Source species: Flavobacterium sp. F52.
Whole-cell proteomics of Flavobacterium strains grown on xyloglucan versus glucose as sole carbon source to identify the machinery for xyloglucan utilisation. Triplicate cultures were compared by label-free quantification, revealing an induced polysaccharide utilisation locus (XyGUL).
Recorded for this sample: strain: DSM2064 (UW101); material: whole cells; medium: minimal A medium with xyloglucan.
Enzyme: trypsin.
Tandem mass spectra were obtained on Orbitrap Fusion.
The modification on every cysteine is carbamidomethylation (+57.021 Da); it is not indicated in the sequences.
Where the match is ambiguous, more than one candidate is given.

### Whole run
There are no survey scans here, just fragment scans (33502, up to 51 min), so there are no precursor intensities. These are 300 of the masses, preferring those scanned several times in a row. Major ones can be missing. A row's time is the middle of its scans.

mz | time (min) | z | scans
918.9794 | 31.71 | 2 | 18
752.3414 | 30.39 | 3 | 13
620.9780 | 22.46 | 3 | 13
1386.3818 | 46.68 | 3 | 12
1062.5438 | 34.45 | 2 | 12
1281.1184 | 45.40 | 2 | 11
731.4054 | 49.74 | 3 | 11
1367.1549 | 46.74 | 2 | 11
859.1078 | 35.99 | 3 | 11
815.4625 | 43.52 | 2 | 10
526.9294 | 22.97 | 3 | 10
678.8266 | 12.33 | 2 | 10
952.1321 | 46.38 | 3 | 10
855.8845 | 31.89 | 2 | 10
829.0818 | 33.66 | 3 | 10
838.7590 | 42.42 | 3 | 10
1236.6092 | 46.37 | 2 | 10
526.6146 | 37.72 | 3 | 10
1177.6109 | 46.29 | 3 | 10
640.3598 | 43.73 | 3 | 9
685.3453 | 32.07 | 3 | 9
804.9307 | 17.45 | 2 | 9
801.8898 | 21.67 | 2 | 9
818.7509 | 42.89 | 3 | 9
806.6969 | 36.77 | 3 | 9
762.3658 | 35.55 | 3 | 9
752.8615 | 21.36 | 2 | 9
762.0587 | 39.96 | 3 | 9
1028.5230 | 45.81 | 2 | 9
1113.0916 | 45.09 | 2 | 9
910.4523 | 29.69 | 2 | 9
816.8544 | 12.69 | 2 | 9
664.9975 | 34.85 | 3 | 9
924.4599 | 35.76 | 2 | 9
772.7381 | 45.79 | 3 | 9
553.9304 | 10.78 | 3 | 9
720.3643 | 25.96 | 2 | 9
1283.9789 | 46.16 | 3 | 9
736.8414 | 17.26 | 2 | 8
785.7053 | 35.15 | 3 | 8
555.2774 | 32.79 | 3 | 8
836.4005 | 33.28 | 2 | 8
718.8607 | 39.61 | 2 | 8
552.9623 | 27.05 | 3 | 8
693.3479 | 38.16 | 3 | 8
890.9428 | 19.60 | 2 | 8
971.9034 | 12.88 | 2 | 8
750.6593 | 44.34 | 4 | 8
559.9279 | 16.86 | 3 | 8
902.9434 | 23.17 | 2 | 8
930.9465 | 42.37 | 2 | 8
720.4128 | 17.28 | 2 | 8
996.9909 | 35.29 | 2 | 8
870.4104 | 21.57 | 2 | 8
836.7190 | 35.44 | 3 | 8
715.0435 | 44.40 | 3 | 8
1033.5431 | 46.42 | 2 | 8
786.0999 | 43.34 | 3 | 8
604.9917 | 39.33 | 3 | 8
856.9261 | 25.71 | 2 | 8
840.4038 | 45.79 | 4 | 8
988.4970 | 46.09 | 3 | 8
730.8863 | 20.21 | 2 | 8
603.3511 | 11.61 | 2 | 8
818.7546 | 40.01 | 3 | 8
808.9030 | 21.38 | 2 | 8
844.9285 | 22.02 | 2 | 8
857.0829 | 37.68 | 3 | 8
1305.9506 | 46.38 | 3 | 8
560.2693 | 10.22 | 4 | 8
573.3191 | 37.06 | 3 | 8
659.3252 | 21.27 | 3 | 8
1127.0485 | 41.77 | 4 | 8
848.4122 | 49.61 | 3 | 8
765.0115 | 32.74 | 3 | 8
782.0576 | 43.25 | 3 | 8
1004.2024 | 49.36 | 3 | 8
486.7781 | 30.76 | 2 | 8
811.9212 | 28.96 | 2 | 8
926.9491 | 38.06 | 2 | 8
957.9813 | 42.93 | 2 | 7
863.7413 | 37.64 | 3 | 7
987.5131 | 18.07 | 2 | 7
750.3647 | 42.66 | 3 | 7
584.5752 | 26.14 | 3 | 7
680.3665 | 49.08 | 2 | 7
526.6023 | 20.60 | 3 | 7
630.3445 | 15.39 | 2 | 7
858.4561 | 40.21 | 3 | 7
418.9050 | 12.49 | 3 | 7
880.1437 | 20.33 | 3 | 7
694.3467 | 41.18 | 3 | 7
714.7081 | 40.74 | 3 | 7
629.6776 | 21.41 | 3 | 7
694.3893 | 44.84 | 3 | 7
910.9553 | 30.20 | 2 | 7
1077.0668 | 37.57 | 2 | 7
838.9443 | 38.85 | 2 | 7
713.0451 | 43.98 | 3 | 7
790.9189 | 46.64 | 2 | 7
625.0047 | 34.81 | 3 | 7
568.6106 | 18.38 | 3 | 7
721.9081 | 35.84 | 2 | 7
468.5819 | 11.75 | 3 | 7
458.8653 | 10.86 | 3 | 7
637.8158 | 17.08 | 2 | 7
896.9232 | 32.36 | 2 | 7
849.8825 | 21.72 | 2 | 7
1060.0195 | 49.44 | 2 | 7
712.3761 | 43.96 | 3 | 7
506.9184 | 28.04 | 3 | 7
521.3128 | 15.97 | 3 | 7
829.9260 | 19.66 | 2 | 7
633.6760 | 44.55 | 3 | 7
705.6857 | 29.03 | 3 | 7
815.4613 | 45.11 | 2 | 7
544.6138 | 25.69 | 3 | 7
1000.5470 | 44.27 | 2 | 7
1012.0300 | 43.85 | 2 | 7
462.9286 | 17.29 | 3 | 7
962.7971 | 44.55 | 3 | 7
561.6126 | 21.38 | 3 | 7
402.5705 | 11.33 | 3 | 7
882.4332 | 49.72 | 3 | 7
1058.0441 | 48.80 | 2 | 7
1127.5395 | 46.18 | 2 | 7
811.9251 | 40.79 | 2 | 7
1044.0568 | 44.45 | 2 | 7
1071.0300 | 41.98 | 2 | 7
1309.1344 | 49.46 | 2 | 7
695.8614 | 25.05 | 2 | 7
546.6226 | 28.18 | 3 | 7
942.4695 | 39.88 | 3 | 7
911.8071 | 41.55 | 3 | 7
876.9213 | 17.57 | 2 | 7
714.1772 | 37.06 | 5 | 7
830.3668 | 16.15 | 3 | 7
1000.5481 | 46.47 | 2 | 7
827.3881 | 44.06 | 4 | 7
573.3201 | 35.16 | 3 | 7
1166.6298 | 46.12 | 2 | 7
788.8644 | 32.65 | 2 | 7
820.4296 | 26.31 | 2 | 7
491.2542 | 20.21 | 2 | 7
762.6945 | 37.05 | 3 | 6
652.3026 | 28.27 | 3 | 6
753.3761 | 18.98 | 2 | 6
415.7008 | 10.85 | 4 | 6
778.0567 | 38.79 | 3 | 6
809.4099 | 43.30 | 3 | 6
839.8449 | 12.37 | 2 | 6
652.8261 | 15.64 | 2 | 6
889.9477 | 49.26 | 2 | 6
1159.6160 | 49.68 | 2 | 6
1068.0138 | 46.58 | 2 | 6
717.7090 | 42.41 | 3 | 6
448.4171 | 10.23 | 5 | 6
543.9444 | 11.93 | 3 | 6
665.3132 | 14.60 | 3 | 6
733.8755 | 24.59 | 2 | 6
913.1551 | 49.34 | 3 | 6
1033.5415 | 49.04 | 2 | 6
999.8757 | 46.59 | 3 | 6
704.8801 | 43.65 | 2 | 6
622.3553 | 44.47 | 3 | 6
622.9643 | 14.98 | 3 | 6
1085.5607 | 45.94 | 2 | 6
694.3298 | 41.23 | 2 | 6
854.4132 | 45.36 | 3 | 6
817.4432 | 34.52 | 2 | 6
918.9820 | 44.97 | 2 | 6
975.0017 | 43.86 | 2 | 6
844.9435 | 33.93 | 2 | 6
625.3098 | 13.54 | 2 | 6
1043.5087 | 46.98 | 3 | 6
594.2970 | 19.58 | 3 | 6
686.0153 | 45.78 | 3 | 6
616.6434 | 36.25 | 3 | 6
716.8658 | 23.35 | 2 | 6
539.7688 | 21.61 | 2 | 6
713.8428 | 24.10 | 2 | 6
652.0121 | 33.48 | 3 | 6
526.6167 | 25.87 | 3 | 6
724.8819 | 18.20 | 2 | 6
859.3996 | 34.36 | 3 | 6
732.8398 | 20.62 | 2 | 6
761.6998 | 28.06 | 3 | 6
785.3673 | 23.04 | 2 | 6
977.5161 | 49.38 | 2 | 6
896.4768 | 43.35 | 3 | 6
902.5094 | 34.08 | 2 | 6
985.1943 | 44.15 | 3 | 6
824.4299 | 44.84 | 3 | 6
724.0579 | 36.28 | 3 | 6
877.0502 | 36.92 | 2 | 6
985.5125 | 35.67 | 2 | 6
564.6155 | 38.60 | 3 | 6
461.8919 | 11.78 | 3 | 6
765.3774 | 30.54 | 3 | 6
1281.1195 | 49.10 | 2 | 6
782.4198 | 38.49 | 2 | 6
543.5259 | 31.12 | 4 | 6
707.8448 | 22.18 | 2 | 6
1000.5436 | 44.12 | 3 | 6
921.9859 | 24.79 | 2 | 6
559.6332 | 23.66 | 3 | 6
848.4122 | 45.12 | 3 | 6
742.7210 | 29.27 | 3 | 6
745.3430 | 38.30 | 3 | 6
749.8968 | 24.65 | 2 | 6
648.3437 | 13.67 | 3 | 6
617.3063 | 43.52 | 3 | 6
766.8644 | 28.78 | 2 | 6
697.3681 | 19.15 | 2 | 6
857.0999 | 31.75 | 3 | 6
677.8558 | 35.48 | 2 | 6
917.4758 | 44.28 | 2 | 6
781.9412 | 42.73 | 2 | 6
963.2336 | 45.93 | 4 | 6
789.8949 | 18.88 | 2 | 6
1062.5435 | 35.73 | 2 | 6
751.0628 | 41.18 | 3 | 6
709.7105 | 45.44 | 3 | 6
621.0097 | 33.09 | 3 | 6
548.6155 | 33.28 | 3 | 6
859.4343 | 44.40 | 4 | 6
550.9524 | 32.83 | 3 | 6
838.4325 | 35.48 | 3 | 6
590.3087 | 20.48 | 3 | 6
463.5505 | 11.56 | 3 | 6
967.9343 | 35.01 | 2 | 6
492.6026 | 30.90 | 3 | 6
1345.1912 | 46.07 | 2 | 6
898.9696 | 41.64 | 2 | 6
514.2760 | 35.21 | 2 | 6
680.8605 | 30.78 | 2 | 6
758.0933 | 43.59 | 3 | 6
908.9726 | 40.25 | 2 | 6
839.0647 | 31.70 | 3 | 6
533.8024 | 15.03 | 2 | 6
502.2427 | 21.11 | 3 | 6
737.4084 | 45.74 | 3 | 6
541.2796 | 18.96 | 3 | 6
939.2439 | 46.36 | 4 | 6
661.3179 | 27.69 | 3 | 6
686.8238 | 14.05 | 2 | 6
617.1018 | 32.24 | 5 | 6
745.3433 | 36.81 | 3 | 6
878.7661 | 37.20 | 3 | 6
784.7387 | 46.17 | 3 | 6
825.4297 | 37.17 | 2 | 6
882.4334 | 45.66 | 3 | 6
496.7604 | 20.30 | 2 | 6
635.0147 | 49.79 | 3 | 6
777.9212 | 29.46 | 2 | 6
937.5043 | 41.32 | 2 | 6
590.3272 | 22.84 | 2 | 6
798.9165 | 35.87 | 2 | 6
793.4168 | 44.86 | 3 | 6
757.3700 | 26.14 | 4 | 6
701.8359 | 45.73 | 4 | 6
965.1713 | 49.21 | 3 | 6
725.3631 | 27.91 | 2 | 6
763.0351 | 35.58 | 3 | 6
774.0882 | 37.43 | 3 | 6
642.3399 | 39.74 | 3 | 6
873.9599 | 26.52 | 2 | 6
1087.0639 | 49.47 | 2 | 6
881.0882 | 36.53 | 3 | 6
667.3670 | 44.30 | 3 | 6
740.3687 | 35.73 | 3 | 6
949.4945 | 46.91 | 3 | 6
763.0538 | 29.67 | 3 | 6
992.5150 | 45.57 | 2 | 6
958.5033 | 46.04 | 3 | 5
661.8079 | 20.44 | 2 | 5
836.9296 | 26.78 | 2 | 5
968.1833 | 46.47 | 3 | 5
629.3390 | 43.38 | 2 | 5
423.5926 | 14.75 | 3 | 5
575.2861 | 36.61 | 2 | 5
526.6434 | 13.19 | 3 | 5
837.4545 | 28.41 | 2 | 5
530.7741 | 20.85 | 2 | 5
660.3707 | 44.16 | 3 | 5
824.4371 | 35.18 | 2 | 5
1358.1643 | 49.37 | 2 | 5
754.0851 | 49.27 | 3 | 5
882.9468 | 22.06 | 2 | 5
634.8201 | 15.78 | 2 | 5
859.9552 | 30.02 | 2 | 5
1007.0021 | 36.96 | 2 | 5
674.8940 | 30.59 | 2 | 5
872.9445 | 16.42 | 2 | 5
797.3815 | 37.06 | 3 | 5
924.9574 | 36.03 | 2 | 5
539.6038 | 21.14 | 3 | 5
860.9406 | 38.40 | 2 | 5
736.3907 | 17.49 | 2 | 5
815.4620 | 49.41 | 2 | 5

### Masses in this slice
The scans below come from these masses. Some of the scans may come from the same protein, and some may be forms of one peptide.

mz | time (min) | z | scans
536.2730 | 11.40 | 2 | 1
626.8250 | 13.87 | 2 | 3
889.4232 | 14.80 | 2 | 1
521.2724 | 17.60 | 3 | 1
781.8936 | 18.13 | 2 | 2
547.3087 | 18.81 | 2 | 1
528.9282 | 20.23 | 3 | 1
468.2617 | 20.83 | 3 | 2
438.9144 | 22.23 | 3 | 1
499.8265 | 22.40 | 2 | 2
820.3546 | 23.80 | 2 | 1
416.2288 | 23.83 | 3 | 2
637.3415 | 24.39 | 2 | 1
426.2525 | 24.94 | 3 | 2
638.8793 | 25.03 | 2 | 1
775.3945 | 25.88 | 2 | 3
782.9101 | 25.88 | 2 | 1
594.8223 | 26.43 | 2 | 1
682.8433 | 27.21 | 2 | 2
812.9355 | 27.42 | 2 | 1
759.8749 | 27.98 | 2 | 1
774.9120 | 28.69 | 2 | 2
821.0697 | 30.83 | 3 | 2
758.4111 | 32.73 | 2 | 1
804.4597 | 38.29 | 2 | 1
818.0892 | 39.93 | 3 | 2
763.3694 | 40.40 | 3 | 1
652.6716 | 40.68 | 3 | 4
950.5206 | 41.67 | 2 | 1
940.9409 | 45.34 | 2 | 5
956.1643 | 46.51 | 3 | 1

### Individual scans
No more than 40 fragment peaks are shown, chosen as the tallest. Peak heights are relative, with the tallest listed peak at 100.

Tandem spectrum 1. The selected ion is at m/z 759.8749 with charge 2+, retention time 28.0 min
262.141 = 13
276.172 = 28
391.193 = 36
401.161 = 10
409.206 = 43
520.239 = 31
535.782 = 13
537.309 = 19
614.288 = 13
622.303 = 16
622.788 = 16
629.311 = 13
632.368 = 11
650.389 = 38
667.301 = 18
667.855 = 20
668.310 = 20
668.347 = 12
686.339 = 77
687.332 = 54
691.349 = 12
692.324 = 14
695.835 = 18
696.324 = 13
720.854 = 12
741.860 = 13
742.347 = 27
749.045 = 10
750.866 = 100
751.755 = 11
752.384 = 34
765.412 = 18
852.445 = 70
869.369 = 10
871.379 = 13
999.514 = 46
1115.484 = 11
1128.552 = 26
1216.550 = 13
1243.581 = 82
Candidates:
- FKDEFSDLKFDK	firm, 99%
Ions assigned:
262.141,y2 +DK
409.206,y3 +F
537.309,y4 +K
650.389,y5 +L
765.412,y6 +D
852.445,y7 +S
999.514,y8 +F
1128.552,y9 +E
1243.581,y10 +D
622.303,y10^2+
686.339,y11^2+ +K
276.172,b2 +FK
391.193,b3 +D
520.239,b4 +E
667.301,b5 +F
869.369,b7 +SD
629.311,b10^2+ +LKF
632.368,y5-H2O
750.866,precursor-H2O^2+

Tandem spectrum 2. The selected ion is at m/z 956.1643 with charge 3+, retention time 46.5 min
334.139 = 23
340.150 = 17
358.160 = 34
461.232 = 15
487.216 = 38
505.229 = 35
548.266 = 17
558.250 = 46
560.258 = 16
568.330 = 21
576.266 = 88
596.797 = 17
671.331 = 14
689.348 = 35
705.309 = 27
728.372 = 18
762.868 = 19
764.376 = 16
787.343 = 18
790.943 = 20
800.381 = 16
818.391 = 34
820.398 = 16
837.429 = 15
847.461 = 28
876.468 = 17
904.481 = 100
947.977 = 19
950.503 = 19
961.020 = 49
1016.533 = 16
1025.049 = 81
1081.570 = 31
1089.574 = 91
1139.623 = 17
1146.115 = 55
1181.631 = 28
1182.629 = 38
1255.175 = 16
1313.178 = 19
Candidates:
- EIDFALEQINNPSYVFEILNELKK	good, 90%
Ions assigned:
847.461,y14^2+
904.481,y15^2+ +N
961.020,y16^2+ +I
1025.049,y17^2+ +Q
1089.574,y18^2+ +E
1146.115,y19^2+ +L
1181.631,y20^2+ +A
1255.175,y21^2+ +F
358.160,b3 +EID
505.229,b4 +F
576.266,b5 +A
689.348,b6 +L
818.391,b7 +E
1016.533,y17-NH3^2+
340.150,b3-H2O
487.216,b4-H2O
558.250,b5-H2O
800.381,b7-H2O
334.139,int DFA

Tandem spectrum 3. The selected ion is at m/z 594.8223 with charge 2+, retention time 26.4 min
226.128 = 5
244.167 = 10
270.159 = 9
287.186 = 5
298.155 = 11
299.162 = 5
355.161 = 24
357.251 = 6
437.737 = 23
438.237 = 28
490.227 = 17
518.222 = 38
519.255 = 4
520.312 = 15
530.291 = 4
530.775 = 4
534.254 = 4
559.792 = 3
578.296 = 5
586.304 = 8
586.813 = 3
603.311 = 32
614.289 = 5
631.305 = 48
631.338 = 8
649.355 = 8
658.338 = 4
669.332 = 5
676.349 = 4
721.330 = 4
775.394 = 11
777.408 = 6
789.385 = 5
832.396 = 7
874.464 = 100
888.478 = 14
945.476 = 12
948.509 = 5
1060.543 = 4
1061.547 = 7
Candidates:
- KWPQEYLPK	firm, 99%
Ions assigned:
244.167,y2 +PK
357.251,y3 +L
520.312,y4 +Y
649.355,y5 +E
777.408,y6 +Q
874.464,y7 +P
437.737,y7^2+
1060.543,y8 +W
530.775,y8^2+
669.332,b5
832.396,b6 +Y
945.476,b7 +L
631.338,y5-H2O
298.155,b2-NH3
287.186,a2
586.304,precursor-NH3^2+
355.161,int PQE
518.222,int PQEY
534.254,int QEYL
631.305,int PQEYL

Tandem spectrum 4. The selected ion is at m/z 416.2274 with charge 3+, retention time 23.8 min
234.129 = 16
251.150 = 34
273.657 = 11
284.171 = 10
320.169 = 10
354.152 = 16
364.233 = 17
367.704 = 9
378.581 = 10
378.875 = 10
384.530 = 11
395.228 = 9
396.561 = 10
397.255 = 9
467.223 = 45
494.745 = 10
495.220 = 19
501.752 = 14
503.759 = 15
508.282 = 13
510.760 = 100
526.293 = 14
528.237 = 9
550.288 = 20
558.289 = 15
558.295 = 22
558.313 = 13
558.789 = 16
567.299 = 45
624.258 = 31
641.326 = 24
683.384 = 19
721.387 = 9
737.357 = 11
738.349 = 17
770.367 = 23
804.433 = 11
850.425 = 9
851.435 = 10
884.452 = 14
Candidates:
- LLHLEDELHK	good, 90%
Ions assigned:
284.171,y2 +HK
397.255,y3 +L
526.293,y4 +E
641.326,y5 +D
770.367,y6 +E
510.760,y8^2+ +HL
567.299,y9^2+ +L
364.233,b3 +LLH
721.387,b6 +LED
850.425,b7 +E
508.282,y4-H2O
501.752,y8-H2O^2+
558.295,y9-H2O^2+
558.789,y9-NH3^2+
251.150,int LH
495.220,int HLED

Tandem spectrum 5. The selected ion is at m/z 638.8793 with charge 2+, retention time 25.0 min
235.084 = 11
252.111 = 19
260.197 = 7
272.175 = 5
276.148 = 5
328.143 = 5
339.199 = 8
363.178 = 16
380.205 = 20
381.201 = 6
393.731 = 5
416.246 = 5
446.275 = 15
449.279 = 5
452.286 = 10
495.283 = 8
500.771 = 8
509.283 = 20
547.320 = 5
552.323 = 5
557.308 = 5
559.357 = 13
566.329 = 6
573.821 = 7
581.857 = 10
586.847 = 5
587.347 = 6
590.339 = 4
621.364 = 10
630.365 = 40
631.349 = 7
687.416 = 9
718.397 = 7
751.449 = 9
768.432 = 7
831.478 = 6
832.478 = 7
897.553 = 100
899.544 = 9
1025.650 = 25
Candidates:
- NHKPLQLWLK	firm, 99%
Ions assigned:
260.197,y2 +LK
446.275,y3 +W
559.357,y4 +L
687.416,y5 +Q
897.553,y7 +PL
449.279,y7^2+
1025.650,y8 +K
581.857,y9^2+ +H
252.111,b2 +NH
380.205,b3 +K
590.339,b5 +PL
718.397,b6 +Q
831.478,b7 +L
416.246,b7^2+
509.283,b8^2+ +W
235.084,b2-NH3
363.178,b3-NH3
500.771,b8-NH3^2+
557.308,b9-NH3^2+
630.365,precursor-NH3^2+
339.199,int PLQ
452.286,int PLQL
751.449,int PLQLWL

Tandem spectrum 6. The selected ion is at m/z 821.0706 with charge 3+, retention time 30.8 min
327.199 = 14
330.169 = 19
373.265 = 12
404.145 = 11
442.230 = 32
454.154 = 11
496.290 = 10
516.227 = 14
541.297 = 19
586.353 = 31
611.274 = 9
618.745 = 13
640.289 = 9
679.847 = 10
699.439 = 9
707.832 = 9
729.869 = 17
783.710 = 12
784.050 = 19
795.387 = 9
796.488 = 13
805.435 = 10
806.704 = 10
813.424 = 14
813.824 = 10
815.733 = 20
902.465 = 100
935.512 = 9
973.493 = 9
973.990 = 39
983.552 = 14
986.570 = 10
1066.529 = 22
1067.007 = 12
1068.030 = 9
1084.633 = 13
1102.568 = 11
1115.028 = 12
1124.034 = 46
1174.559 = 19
Candidates:
- ITDGESTVDESMITGEPIPVDKK	good, 90%
Ions assigned:
586.353,y5
699.439,y6 +I
796.488,y7 +P
973.493,y18^2+
1066.529,y20^2+ +GE
1124.034,y21^2+ +D
1174.559,y22^2+ +T
330.169,b3 +ITD
516.227,b5 +GE
1115.028,y21-H2O^2+
Probable co-eluting peptide: VAGVDVSIPATGVGGSTR [z=2] - b4 327.199, b5 442.230, b6 541.297, y10 902.465

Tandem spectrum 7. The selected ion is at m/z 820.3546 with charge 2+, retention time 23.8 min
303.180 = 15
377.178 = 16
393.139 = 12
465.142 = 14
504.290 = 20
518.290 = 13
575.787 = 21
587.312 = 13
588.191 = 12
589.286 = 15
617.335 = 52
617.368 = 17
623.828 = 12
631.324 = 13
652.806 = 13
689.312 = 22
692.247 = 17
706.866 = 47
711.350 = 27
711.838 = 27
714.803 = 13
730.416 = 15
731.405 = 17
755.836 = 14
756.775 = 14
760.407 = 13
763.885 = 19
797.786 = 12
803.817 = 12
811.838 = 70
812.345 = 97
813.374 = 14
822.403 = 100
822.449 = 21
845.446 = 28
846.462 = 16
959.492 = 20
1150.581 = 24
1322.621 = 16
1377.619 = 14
Candidates:
- MMSDSENDLNSLQR	firm, 99%
Ions assigned:
303.180,y2 +QR
617.335,y5 +NSL
730.416,y6 +L
845.446,y7 +D
959.492,y8 +N
1377.619,y12
689.312,y12^2+
465.142,b4
811.838,precursor-NH3^2+
812.345,precursor-NH3^2+ isotope

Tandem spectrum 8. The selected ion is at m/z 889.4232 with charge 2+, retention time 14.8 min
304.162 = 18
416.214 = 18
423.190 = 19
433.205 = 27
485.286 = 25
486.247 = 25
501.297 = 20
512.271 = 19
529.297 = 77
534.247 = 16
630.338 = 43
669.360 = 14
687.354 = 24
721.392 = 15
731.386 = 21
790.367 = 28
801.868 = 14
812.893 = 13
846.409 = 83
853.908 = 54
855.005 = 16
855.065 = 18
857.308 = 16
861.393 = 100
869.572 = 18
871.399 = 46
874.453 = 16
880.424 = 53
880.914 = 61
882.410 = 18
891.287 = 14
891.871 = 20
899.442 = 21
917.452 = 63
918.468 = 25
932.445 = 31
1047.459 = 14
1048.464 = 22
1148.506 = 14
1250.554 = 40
Candidates:
- AKTDITTDAPETTEER	firm, 99%
Ions assigned:
304.162,y2 +ER
433.205,y3 +E
534.247,y4 +T
861.393,y7 +PET
932.445,y8 +A
1047.459,y9 +D
1148.506,y10 +T
853.908,y15^2+
416.214,b4
529.297,b5 +I
630.338,b6 +T
731.386,b7 +T
846.409,b8 +D
917.452,b9 +A
512.271,b5-NH3
899.442,b9-H2O
880.424,precursor-H2O^2+
880.914,precursor-NH3^2+

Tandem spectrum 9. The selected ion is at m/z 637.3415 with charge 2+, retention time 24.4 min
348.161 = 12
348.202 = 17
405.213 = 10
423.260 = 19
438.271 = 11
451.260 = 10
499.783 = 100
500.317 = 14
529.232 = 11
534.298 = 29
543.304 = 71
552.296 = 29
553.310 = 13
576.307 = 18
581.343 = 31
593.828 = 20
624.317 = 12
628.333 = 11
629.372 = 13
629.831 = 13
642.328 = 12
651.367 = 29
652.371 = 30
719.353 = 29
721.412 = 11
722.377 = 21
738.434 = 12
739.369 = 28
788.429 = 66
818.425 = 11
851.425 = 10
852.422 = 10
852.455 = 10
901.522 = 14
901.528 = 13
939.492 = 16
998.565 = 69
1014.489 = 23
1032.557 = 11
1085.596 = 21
Candidates:
- STSPIHVEYLK	firm, 99%
Ions assigned:
423.260,y3 +YLK
552.296,y4 +E
651.367,y5 +V
788.429,y6 +H
901.522,y7 +I
451.260,y7^2+
998.565,y8 +P
499.783,y8^2+
1085.596,y9 +S
543.304,y9^2+
593.828,y10^2+ +T
722.377,b7
851.425,b8 +E
1014.489,b9 +Y
534.298,y4-H2O
628.333,precursor-H2O^2+
348.202,int PIH
852.422,b8 isotope

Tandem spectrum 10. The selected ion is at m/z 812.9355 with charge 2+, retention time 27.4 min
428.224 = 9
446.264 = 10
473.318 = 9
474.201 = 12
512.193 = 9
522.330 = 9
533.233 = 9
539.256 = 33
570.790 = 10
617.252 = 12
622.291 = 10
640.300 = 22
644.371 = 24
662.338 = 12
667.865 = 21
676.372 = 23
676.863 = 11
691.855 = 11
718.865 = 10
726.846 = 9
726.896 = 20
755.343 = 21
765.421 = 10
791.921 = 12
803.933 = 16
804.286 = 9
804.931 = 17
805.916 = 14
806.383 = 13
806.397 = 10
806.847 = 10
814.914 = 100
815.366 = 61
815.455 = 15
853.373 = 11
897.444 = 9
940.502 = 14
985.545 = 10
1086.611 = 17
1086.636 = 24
Candidates:
- TATHQTDILPSLATR	good, 90%
Ions assigned:
644.371,y6
1086.611,y10
676.372,y12^2+ +HQ
726.896,y13^2+ +T
539.256,b5
640.300,b6 +T
755.343,b7 +D
667.865,y12-NH3^2+
622.291,b6-H2O
803.933,precursor-H2O^2+

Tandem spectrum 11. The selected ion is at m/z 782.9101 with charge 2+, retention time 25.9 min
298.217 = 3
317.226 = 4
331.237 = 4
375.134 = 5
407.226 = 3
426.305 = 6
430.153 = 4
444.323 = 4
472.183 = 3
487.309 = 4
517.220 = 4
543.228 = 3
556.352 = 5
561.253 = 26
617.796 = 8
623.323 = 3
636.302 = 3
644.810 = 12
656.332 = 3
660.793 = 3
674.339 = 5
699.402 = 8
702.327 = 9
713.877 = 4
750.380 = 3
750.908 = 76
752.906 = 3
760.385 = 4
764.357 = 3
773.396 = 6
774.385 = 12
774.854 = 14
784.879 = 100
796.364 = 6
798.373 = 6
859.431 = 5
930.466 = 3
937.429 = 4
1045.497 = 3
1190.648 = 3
Candidates:
- AM[Oxidation]RPSETFNAIIAK	good, 90%
Ions assigned:
331.237,y3 +IAK
444.323,y4 +I
1190.648,y11
561.253,b10^2+
617.796,b11^2+ +I
674.339,b12^2+ +I
517.220,b9-NH3^2+
774.385,precursor-NH3^2+

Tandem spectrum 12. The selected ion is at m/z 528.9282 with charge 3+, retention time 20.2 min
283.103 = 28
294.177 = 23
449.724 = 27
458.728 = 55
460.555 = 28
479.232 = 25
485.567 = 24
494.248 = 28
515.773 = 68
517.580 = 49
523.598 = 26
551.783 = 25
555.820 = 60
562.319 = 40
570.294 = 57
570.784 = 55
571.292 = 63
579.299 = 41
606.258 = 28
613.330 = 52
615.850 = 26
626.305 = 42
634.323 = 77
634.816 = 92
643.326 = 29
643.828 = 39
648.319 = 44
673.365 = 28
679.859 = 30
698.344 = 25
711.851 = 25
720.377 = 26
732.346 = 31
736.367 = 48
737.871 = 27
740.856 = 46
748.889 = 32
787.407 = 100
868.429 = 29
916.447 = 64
Candidates:
- NGQQQIENEHIFK	tentative, 50%
- NGQQQLENEHIFK	tentative, 50%
Leucine and isoleucine cannot be told apart here.
Ions assigned, taking the likeliest candidate:
294.177,y2 +FK
673.365,y5 +EHI
787.407,y6 +N
916.447,y7 +E
458.728,y7^2+
579.299,y9^2+ +QI
643.326,y10^2+ +Q
449.724,y7-H2O^2+
570.294,y9-H2O^2+
570.784,y9-NH3^2+
634.323,y10-H2O^2+
634.816,y10-NH3^2+
283.103,b3-NH3
643.828,y10^2+ isotope

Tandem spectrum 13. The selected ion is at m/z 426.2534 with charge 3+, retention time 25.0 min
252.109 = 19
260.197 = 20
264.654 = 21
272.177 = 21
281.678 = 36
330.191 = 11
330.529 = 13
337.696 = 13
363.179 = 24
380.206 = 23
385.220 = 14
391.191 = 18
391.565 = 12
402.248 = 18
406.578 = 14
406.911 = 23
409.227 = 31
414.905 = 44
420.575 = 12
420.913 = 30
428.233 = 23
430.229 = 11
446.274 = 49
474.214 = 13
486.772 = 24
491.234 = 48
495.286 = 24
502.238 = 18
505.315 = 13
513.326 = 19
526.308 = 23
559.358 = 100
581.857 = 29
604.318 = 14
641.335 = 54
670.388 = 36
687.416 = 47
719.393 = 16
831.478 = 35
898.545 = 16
Same neutral mass as scan 5, at another charge and at about the same time. The peaks in common include that scan's b2, b3, b7, y2, y3, y4, y5 and y9^2+.
Candidates:
- NHKPLQLWLK	firm, 99%
Ions assigned:
260.197,y2 +LK
446.274,y3 +W
559.358,y4 +L
687.416,y5 +Q
513.326,y8^2+ +KPL
581.857,y9^2+ +H
252.109,b2 +NH
380.206,b3 +K
831.478,b7
670.388,y5-NH3
363.179,b3-NH3
420.575,precursor-NH3^3+

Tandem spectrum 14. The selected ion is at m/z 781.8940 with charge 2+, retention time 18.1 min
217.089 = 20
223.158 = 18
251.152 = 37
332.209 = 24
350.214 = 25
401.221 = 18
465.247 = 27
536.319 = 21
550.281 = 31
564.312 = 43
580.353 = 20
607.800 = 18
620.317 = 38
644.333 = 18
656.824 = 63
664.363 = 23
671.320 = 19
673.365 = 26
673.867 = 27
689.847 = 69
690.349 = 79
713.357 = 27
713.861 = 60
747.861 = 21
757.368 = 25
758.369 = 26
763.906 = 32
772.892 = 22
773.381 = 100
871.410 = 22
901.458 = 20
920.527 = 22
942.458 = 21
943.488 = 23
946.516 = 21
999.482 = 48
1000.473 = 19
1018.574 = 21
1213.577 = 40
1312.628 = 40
Candidates:
- HIVDVGANHGTWTR	firm, 99%
Ions assigned:
620.317,y5
757.368,y6 +H
871.410,y7 +N
942.458,y8 +A
999.482,y9 +G
1213.577,y11 +DV
1312.628,y12 +V
656.824,y12^2+
713.357,y13^2+ +I
251.152,b2 +HI
350.214,b3 +V
465.247,b4 +D
564.312,b5 +V
943.488,b9
332.209,b3-H2O
223.158,a2
536.319,a5
772.892,precursor-H2O^2+
773.381,precursor-NH3^2+

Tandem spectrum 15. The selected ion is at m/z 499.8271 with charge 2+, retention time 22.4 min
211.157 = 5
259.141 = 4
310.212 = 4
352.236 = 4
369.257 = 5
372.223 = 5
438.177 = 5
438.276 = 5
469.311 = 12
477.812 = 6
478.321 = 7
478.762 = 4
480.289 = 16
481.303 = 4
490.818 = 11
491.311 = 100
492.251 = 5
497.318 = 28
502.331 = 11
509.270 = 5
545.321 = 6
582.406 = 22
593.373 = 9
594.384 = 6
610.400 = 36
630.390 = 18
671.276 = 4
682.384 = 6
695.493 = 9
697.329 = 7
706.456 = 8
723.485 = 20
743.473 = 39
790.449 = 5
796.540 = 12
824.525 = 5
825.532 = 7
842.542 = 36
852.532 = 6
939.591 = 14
Candidates:
- RVLQILTR	firm, 99%
Ions assigned:
502.331,y4
630.390,y5 +Q
743.473,y6 +L
842.542,y7 +V
369.257,b3 +RVL
497.318,b4 +Q
610.400,b5 +I
723.485,b6 +L
824.525,b7 +T
259.141,y2-NH3
372.223,y3-NH3
352.236,b3-NH3
480.289,b4-NH3
593.373,b5-NH3
706.456,b6-NH3
582.406,a5
695.493,a6
796.540,a7
490.818,precursor-H2O^2+
491.311,precursor-NH3^2+

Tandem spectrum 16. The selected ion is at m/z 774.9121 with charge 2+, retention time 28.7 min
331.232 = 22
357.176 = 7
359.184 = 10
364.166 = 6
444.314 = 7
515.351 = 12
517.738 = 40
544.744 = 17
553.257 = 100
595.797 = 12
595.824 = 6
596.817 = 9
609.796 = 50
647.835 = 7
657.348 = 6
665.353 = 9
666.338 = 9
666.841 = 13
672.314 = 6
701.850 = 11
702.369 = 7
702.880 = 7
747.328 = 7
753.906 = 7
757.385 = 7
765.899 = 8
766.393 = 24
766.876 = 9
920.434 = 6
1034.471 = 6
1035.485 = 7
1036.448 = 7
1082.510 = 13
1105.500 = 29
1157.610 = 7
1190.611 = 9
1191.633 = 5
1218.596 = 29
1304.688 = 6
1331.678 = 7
Compared with scan 11, this peptide measures about 16.00 Da lighter. The peaks in common include scan 11's y3 and y4. Shifted by that mass, divided by the ion's charge: that scan's b10^2+ to 553.257, b11^2+ to 609.796, b12^2+ to 666.338.
Candidates:
- AMRPSETFNAIIAK	firm, 99%
Ions assigned:
331.232,y3 +IAK
444.314,y4 +I
515.351,y5 +A
595.824,y11^2+
359.184,b3 +AMR
672.314,b6 +PSE
920.434,b8 +TF
1034.471,b9 +N
517.738,b9^2+
1105.500,b10 +A
553.257,b10^2+
1218.596,b11 +I
609.796,b11^2+
1331.678,b12 +I
666.338,b12^2+
701.850,b13^2+ +A
665.353,y12-NH3^2+
544.744,b10-NH3^2+
657.348,b12-H2O^2+
765.899,precursor-H2O^2+
766.393,precursor-NH3^2+
666.841,b12^2+ isotope

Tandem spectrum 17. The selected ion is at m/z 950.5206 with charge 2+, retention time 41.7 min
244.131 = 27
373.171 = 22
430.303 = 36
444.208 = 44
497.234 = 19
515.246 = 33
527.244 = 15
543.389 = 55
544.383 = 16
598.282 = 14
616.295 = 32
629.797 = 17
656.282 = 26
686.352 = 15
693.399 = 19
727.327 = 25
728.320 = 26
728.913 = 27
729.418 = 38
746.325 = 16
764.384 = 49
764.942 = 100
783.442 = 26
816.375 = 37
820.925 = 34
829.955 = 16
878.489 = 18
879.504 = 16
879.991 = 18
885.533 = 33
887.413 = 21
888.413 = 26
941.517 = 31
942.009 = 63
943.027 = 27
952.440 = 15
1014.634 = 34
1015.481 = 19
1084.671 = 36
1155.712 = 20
Candidates:
- GSVEAATEAAKNEVLGLLK	firm, 99%
Ions assigned:
430.303,y4
543.389,y5 +L
885.533,y8 +NEV
1084.671,y10 +AK
1155.712,y11 +A
693.399,y13^2+ +TE
728.913,y14^2+ +A
878.489,y17^2+ +VEA
244.131,b3 +GSV
373.171,b4 +E
444.208,b5 +A
515.246,b6 +A
616.295,b7 +T
816.375,b9 +EA
887.413,b10 +A
629.797,b13^2+ +KNE
764.384,b16^2+ +VLG
820.925,b17^2+ +L
497.234,b6-H2O
598.282,b7-H2O
727.327,b8-H2O
941.517,precursor-H2O^2+
942.009,precursor-NH3^2+
729.418,y14^2+ isotope

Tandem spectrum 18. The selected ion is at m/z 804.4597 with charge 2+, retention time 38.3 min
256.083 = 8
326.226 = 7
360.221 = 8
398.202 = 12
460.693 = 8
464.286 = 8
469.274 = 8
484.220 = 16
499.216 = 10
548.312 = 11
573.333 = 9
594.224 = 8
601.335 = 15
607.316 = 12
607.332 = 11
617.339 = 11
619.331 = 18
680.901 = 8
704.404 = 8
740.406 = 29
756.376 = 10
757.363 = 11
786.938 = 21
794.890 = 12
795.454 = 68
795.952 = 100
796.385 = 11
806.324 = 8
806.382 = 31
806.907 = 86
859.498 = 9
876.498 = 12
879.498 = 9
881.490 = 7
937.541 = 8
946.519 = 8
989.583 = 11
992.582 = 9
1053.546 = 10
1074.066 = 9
Candidates:
- KPVGSFLFLGTTGVGK	good, 90%
Ions assigned:
360.221,y4
619.331,y7 +GTT
879.498,y9 +FL
992.582,y10 +L
740.406,y15^2+
469.274,b5
876.498,b8 +FLF
989.583,b9 +L
601.335,y7-H2O
795.454,precursor-H2O^2+
795.952,precursor-NH3^2+

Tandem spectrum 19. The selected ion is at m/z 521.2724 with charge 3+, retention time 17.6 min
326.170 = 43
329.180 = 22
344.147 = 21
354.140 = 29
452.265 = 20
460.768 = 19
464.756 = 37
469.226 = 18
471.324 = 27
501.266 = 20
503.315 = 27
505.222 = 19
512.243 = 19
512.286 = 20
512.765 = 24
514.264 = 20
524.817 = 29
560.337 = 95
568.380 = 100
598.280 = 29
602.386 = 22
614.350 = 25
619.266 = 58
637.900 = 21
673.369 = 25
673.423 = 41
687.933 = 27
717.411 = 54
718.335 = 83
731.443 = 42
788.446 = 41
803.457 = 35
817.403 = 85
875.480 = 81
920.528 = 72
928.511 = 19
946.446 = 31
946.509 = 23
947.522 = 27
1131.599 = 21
Candidates:
- SETINAASADVEVKK	firm, 99%
Ions assigned:
503.315,y4
602.386,y5 +V
717.411,y6 +D
788.446,y7 +A
875.480,y8 +S
946.509,y9 +A
1131.599,y11 +NA
673.369,y13^2+ +TI
928.511,y9-H2O
464.756,y9-H2O^2+
598.280,b6-H2O
329.180,int TIN

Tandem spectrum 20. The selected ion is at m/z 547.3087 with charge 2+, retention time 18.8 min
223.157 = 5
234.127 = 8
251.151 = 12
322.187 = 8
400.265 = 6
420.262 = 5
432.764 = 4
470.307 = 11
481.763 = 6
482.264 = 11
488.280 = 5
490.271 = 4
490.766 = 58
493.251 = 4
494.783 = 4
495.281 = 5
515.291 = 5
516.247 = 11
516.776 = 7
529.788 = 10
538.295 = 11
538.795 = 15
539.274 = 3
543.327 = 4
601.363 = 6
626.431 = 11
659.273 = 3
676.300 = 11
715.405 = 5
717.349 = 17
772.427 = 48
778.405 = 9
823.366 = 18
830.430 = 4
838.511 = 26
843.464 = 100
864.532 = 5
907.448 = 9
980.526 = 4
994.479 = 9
Candidates:
- LHAGNIELAR	firm, 99%
Ions assigned:
488.280,y4
601.363,y5 +I
715.405,y6 +N
772.427,y7 +G
843.464,y8 +A
980.526,y9 +H
490.766,y9^2+
251.151,b2 +LH
322.187,b3 +A
493.251,b5 +GN
481.763,y9-H2O^2+
223.157,a2
538.295,precursor-H2O^2+
538.795,precursor-NH3^2+
Probable co-eluting peptide: DFLSDDPKR [z=2] - y3 400.265, y4 515.291, y6 717.349, y7 830.430

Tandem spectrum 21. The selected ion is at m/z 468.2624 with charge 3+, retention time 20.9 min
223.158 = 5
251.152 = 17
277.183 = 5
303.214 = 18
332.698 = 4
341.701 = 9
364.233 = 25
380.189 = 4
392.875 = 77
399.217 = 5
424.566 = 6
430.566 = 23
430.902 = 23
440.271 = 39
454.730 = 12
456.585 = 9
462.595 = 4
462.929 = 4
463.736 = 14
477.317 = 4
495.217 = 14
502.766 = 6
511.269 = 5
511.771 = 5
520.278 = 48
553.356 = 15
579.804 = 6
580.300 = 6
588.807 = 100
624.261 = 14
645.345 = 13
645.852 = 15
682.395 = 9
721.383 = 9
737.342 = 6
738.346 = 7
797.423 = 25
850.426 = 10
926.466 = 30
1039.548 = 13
Against scan 4, this peptide measures about 156.11 Da heavier. Recurring here: scan 4's b3, b6 and b7. Shifted by that mass: that scan's y2 to 440.271 (y3 here), y3 to 553.356 (y4 here), y4 to 682.395 (y5 here), y5 to 797.423 (y6 here), y6 to 926.466 (y7 here).
Candidates:
- LLHLEDELHKR	firm, 99%
Ions assigned:
303.214,y2 +KR
440.271,y3 +H
553.356,y4 +L
277.183,y4^2+
682.395,y5 +E
341.701,y5^2+
797.423,y6 +D
399.217,y6^2+
926.466,y7 +E
463.736,y7^2+
1039.548,y8 +L
520.278,y8^2+
588.807,y9^2+ +H
392.875,y9^3+
645.345,y10^2+ +L
430.566,y10^3+
364.233,b3 +LLH
477.317,b4 +L
721.383,b6 +ED
850.426,b7 +E
332.698,y5-H2O^2+
454.730,y7-H2O^2+
511.269,y8-H2O^2+
511.771,y8-NH3^2+
579.804,y9-H2O^2+
580.300,y9-NH3^2+
251.152,int LH
380.189,int HLE
495.217,int HLED
430.902,y10^3+ isotope
645.852,y10^2+ isotope

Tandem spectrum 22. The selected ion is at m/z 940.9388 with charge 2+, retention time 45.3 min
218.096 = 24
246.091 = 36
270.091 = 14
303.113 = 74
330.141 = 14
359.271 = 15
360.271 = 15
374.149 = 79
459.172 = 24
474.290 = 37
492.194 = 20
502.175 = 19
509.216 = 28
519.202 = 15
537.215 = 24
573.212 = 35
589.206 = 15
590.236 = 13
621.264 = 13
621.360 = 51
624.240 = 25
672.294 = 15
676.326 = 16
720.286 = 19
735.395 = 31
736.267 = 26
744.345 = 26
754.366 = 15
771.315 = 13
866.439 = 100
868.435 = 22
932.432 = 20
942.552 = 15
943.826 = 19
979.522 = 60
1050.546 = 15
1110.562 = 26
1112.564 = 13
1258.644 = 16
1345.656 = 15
Candidates:
- NMGAYSFMLMNFDLVK	firm, 99%
Ions assigned:
359.271,y3 +LVK
474.290,y4 +D
621.360,y5 +F
735.395,y6 +N
866.439,y7 +M
979.522,y8 +L
1110.562,y9 +M
754.366,y12^2+ +YSF
246.091,b2 +NM
303.113,b3 +G
374.149,b4 +A
537.215,b5 +Y
624.240,b6 +S
771.315,b7 +F
519.202,b5-H2O
218.096,a2
509.216,a5
932.432,precursor-NH3^2+

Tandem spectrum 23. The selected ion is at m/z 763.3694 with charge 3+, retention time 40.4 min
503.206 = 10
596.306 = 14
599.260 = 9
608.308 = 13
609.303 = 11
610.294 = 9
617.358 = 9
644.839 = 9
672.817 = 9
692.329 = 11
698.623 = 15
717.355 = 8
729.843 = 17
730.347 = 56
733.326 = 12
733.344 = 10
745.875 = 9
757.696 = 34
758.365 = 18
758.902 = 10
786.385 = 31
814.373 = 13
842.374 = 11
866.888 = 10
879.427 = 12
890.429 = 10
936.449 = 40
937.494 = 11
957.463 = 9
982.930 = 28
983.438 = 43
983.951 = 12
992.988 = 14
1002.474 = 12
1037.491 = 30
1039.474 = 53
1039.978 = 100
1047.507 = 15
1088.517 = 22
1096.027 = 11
Candidates:
- LTAMNWLNEPADWEIKDNK	firm, 99%
Ions assigned:
617.358,y5
1047.507,y8 +DWE
608.308,y10^2+ +PA
672.817,y11^2+ +E
729.843,y12^2+ +N
786.385,y13^2+ +L
879.427,y14^2+ +W
936.449,y15^2+ +N
1037.491,y17^2+ +AM
757.696,precursor-NH3^3+
503.206,int AMNW

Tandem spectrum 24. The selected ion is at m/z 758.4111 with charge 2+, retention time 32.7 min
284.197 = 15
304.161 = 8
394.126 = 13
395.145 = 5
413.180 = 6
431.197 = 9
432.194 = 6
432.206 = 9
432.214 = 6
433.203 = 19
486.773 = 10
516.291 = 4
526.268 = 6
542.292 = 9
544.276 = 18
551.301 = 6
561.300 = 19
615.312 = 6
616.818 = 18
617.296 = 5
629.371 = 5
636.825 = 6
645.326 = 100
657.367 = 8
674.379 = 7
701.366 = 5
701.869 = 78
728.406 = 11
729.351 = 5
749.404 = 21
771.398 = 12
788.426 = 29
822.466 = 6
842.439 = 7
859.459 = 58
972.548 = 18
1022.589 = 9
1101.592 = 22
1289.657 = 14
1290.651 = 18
Candidates:
- ILGMELANLKEER	firm, 99%
Ions assigned:
304.161,y2 +ER
433.203,y3 +E
561.300,y4 +K
674.379,y5 +L
788.426,y6 +N
859.459,y7 +A
972.548,y8 +L
486.773,y8^2+
1101.592,y9 +E
551.301,y9^2+
616.818,y10^2+ +M
1289.657,y11 +G
645.326,y11^2+
701.869,y12^2+ +L
284.197,b3 +ILG
544.276,b5 +ME
657.367,b6 +L
728.406,b7 +A
842.439,b8 +N
771.398,y6-NH3
542.292,y9-H2O^2+
636.825,y11-NH3^2+
526.268,b5-H2O
629.371,a6
749.404,precursor-H2O^2+
431.197,int LGME
1290.651,y11 isotope

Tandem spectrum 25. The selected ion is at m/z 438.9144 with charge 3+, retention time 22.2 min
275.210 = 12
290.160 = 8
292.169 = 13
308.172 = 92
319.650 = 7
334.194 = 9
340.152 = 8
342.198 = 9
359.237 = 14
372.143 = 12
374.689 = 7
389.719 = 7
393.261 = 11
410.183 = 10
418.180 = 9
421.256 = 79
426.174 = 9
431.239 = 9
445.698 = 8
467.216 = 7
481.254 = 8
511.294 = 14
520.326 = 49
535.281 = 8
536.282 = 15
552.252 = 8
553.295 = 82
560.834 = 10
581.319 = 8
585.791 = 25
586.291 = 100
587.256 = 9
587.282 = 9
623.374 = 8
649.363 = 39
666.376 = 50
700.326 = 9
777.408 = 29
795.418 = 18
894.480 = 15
Candidates:
- GHIIVELDYKK	good, 90%
Ions assigned:
275.210,y2 +KK
553.295,y4 +DY
666.376,y5 +L
795.418,y6 +E
894.480,y7 +V
560.834,y9^2+ +II
308.172,b3 +GHI
421.256,b4 +I
520.326,b5 +V
649.363,b6 +E
535.281,y4-H2O
536.282,y4-NH3
777.408,y6-H2O
290.160,b3-H2O
393.261,a4

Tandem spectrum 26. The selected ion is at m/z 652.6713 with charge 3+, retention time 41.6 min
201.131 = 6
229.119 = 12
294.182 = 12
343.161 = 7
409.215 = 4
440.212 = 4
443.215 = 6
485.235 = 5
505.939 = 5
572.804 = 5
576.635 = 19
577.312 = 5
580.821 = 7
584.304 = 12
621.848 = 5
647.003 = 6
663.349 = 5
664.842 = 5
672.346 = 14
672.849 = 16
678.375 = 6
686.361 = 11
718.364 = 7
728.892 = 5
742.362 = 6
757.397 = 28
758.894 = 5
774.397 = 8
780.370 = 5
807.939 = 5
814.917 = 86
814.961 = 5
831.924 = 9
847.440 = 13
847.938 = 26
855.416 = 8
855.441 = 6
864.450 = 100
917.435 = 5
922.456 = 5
Candidates:
- DIVDGIQAVKHEIEDFK	firm, 99%
Ions assigned:
294.182,y2 +FK
409.215,y3 +D
780.370,y6 +EIE
917.435,y7 +H
572.804,y9^2+ +VK
672.346,y11^2+ +QA
728.892,y12^2+ +I
757.397,y13^2+ +G
814.917,y14^2+ +D
864.450,y15^2+ +V
576.635,y15^3+
229.119,b2 +DI
443.215,b4 +VD
774.397,b14^2+
831.924,b15^2+ +D
663.349,y11-H2O^2+
855.441,y15-H2O^2+
647.003,precursor-NH3^3+
672.849,y11^2+ isotope

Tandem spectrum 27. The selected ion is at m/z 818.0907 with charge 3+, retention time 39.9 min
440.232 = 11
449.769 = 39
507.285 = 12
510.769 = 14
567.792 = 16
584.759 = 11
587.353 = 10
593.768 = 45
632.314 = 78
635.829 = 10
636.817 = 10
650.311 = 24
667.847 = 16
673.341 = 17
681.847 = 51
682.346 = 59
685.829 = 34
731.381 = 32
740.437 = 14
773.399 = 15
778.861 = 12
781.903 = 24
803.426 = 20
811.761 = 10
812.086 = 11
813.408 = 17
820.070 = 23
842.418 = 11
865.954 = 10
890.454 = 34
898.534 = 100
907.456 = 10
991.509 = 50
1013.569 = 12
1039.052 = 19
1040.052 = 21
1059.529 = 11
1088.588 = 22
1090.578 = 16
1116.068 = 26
Candidates:
- IRHEQGWINEVVTSTDELVAR	good, 90%
Ions assigned:
587.353,y5
803.426,y7 +TD
890.454,y8 +S
991.509,y9 +T
1090.578,y10 +V
773.399,y14^2+
907.456,b7
510.769,b8^2+ +I
567.792,b9^2+ +N
632.314,b10^2+ +E
681.847,b11^2+ +V
731.381,b12^2+ +V
781.903,b13^2+ +T
673.341,b11-NH3^2+
812.086,precursor-H2O^3+
682.346,b11^2+ isotope

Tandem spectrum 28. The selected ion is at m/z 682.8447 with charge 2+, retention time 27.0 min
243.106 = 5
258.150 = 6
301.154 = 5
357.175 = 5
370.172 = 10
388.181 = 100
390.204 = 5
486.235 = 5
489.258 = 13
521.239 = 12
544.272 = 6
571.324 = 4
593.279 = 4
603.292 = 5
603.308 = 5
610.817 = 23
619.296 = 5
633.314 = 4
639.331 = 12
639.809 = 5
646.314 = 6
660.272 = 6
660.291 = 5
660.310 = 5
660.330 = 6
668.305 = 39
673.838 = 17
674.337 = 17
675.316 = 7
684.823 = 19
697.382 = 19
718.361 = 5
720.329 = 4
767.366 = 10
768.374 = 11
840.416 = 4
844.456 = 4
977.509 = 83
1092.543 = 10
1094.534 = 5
Candidates:
- SGKDPLVFMNEK	firm, 99%
Ions assigned:
390.204,y3 +NEK
521.239,y4 +M
668.305,y5 +F
767.366,y6 +V
977.509,y8 +PL
489.258,y8^2+
1092.543,y9 +D
610.817,y10^2+ +K
639.331,y11^2+ +G
388.181,b4
697.382,b7 +PLV
844.456,b8 +F
370.172,b4-H2O
673.838,precursor-H2O^2+
674.337,precursor-NH3^2+

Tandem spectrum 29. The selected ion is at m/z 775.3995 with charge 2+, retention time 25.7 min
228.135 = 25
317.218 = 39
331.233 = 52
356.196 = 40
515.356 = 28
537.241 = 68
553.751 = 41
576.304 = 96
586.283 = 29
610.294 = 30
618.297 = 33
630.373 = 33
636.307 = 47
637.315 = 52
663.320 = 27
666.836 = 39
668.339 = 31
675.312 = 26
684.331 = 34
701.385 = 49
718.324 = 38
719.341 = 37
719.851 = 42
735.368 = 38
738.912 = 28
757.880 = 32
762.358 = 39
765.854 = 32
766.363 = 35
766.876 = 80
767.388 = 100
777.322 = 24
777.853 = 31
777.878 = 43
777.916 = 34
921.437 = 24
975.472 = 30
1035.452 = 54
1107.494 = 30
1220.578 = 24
Candidates:
- AMRPSETFN[Deamidated]AIIAK	speculative, 35%
Ions assigned:
331.233,y3 +IAK
515.356,y5 +AI
1035.452,b9
553.751,b10^2+ +A
610.294,b11^2+ +I
666.836,b12^2+ +I

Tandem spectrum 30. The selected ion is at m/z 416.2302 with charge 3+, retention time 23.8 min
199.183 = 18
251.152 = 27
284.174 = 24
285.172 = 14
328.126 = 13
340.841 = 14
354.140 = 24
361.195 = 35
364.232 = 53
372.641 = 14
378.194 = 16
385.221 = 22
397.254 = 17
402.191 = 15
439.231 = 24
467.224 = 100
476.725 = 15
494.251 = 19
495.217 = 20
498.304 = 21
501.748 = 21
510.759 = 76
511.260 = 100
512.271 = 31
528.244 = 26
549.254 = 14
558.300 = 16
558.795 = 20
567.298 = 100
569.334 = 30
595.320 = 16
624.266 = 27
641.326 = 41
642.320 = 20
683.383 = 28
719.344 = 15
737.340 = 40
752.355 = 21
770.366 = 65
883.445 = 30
Same precursor as scan 4 and at about the same time. The peaks in common include scan 4's b3, y2, y3, y5, y6, y8^2+ and y9^2+.
Candidates:
- LLHLEDELHK	firm, 99%
Ions assigned:
284.174,y2 +HK
397.254,y3 +L
641.326,y5 +DE
770.366,y6 +E
883.445,y7 +L
510.759,y8^2+ +H
340.841,y8^3+
567.298,y9^2+ +L
364.232,b3 +LLH
361.195,b6^2+ +LED
752.355,y6-H2O
501.748,y8-H2O^2+
558.300,y9-H2O^2+
558.795,y9-NH3^2+
199.183,a2
495.217,int HLED

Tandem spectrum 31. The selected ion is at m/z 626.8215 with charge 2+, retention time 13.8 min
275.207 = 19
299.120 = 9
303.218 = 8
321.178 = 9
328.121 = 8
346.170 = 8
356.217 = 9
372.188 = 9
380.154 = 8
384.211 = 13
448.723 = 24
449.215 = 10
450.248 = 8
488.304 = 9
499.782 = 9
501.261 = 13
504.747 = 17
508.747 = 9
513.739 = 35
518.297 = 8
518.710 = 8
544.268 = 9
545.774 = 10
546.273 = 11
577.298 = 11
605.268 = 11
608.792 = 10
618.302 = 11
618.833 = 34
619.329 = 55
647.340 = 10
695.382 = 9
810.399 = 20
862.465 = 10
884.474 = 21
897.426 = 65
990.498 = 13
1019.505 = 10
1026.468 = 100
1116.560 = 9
Candidates:
- LIESYEENKK	firm, 99%
Ions assigned:
275.207,y2 +KK
518.297,y4 +EN
647.340,y5 +E
810.399,y6 +Y
897.426,y7 +S
449.215,y7^2+
1026.468,y8 +E
513.739,y8^2+
356.217,b3 +LIE
501.261,y4-NH3
618.302,precursor-NH3^2+
372.188,int ENK

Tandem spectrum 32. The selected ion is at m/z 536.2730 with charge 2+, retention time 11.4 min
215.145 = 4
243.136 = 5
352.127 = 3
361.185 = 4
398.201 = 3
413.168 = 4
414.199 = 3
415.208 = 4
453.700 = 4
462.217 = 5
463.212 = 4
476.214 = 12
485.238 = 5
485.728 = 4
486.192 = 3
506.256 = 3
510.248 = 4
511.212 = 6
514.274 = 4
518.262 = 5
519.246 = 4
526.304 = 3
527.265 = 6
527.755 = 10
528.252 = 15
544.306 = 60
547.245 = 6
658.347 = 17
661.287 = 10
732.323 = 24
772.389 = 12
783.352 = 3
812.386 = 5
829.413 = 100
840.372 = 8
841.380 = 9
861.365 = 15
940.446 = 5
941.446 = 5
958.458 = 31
Candidates:
- LEGNNPGGSVK	firm, 99%
Ions assigned:
544.306,y6
658.347,y7 +N
772.389,y8 +N
829.413,y9 +G
415.208,y9^2+
958.458,y10 +E
243.136,b2 +LE
414.199,b4 +GN
526.304,y6-H2O
812.386,y9-NH3
940.446,y10-H2O
941.446,y10-NH3
511.212,b5-NH3
527.265,precursor-H2O^2+
527.755,precursor-NH3^2+
398.201,int PGGSV

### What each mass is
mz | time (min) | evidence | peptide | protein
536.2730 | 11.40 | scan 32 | LEGNNPGGSVK | cysM
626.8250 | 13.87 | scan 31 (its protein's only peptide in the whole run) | LIESYEENKK | Helix-turn-helix domain-containing protein (A0ABY0M5M3) (rests on one peptide)
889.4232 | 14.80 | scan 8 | AKTDITTDAPETTEER | -
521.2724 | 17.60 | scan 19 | SETINAASADVEVKK | -
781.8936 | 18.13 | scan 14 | HIVDVGANHGTWTR | -
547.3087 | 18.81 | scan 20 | LHAGNIELAR | -
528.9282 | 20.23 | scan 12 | NGQQQIENEHIFK (I or L uncertain) | clpB
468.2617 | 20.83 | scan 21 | LLHLEDELHKR | clpB
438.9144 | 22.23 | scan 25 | GHIIVELDYKK | peptidylprolyl isomerase (A0AAC9GGM7)
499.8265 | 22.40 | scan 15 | RVLQILTR | clpB
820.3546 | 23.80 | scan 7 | MMSDSENDLNSLQR | -
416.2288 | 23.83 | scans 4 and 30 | LLHLEDELHK | clpB
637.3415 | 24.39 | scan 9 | STSPIHVEYLK | -
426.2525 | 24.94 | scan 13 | NHKPLQLWLK | -
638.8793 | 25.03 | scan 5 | NHKPLQLWLK | -
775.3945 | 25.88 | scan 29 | AMRPSETFN[Deamidated]AIIAK (only a guess) | -
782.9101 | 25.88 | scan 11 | AM[Oxidation]RPSETFNAIIAK | -
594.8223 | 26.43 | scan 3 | KWPQEYLPK | cysM
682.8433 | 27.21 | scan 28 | SGKDPLVFMNEK | -
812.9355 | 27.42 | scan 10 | TATHQTDILPSLATR | -
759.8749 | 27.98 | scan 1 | FKDEFSDLKFDK | peptidylprolyl isomerase (A0AAC9GGM7)
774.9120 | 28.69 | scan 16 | AMRPSETFNAIIAK | -
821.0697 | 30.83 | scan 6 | ITDGESTVDESMITGEPIPVDKK | -
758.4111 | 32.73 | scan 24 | ILGMELANLKEER | clpB
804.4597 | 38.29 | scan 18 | KPVGSFLFLGTTGVGK | clpB
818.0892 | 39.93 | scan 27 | IRHEQGWINEVVTSTDELVAR | -
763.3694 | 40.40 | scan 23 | LTAMNWLNEPADWEIKDNK | -
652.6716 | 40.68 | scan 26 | DIVDGIQAVKHEIEDFK | clpB
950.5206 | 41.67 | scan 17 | GSVEAATEAAKNEVLGLLK | clpB
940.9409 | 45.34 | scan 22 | NMGAYSFMLMNFDLVK | -
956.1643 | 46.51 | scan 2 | EIDFALEQINNPSYVFEILNELKK | -

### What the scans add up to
- Scans 1 and 25: 2 peptides of peptidylprolyl isomerase (ppiB_1, A0AAC9GGM7, Flavobacterium anhuiense). These scans cover residues 38-48 and 109-120 of its 358 residues.
- Scans 3 and 32: 2 peptides of Cysteine synthase (cysM, A0AAC9CWM6, Flavobacterium anhuiense). These scans cover residues 33-43 and 213-221 of its 295 residues.
- Scans 4, 12, 15, 17, 18, 21, 24, 26 and 30: 8 peptides of Chaperone protein ClpB (clpB, A0ABY0LRG0, Flavobacterium anhuiense). These scans cover residues 24-36, 187-194, 438-450, 462-478, 557-567, 594-609 and 732-750 of its 865 residues.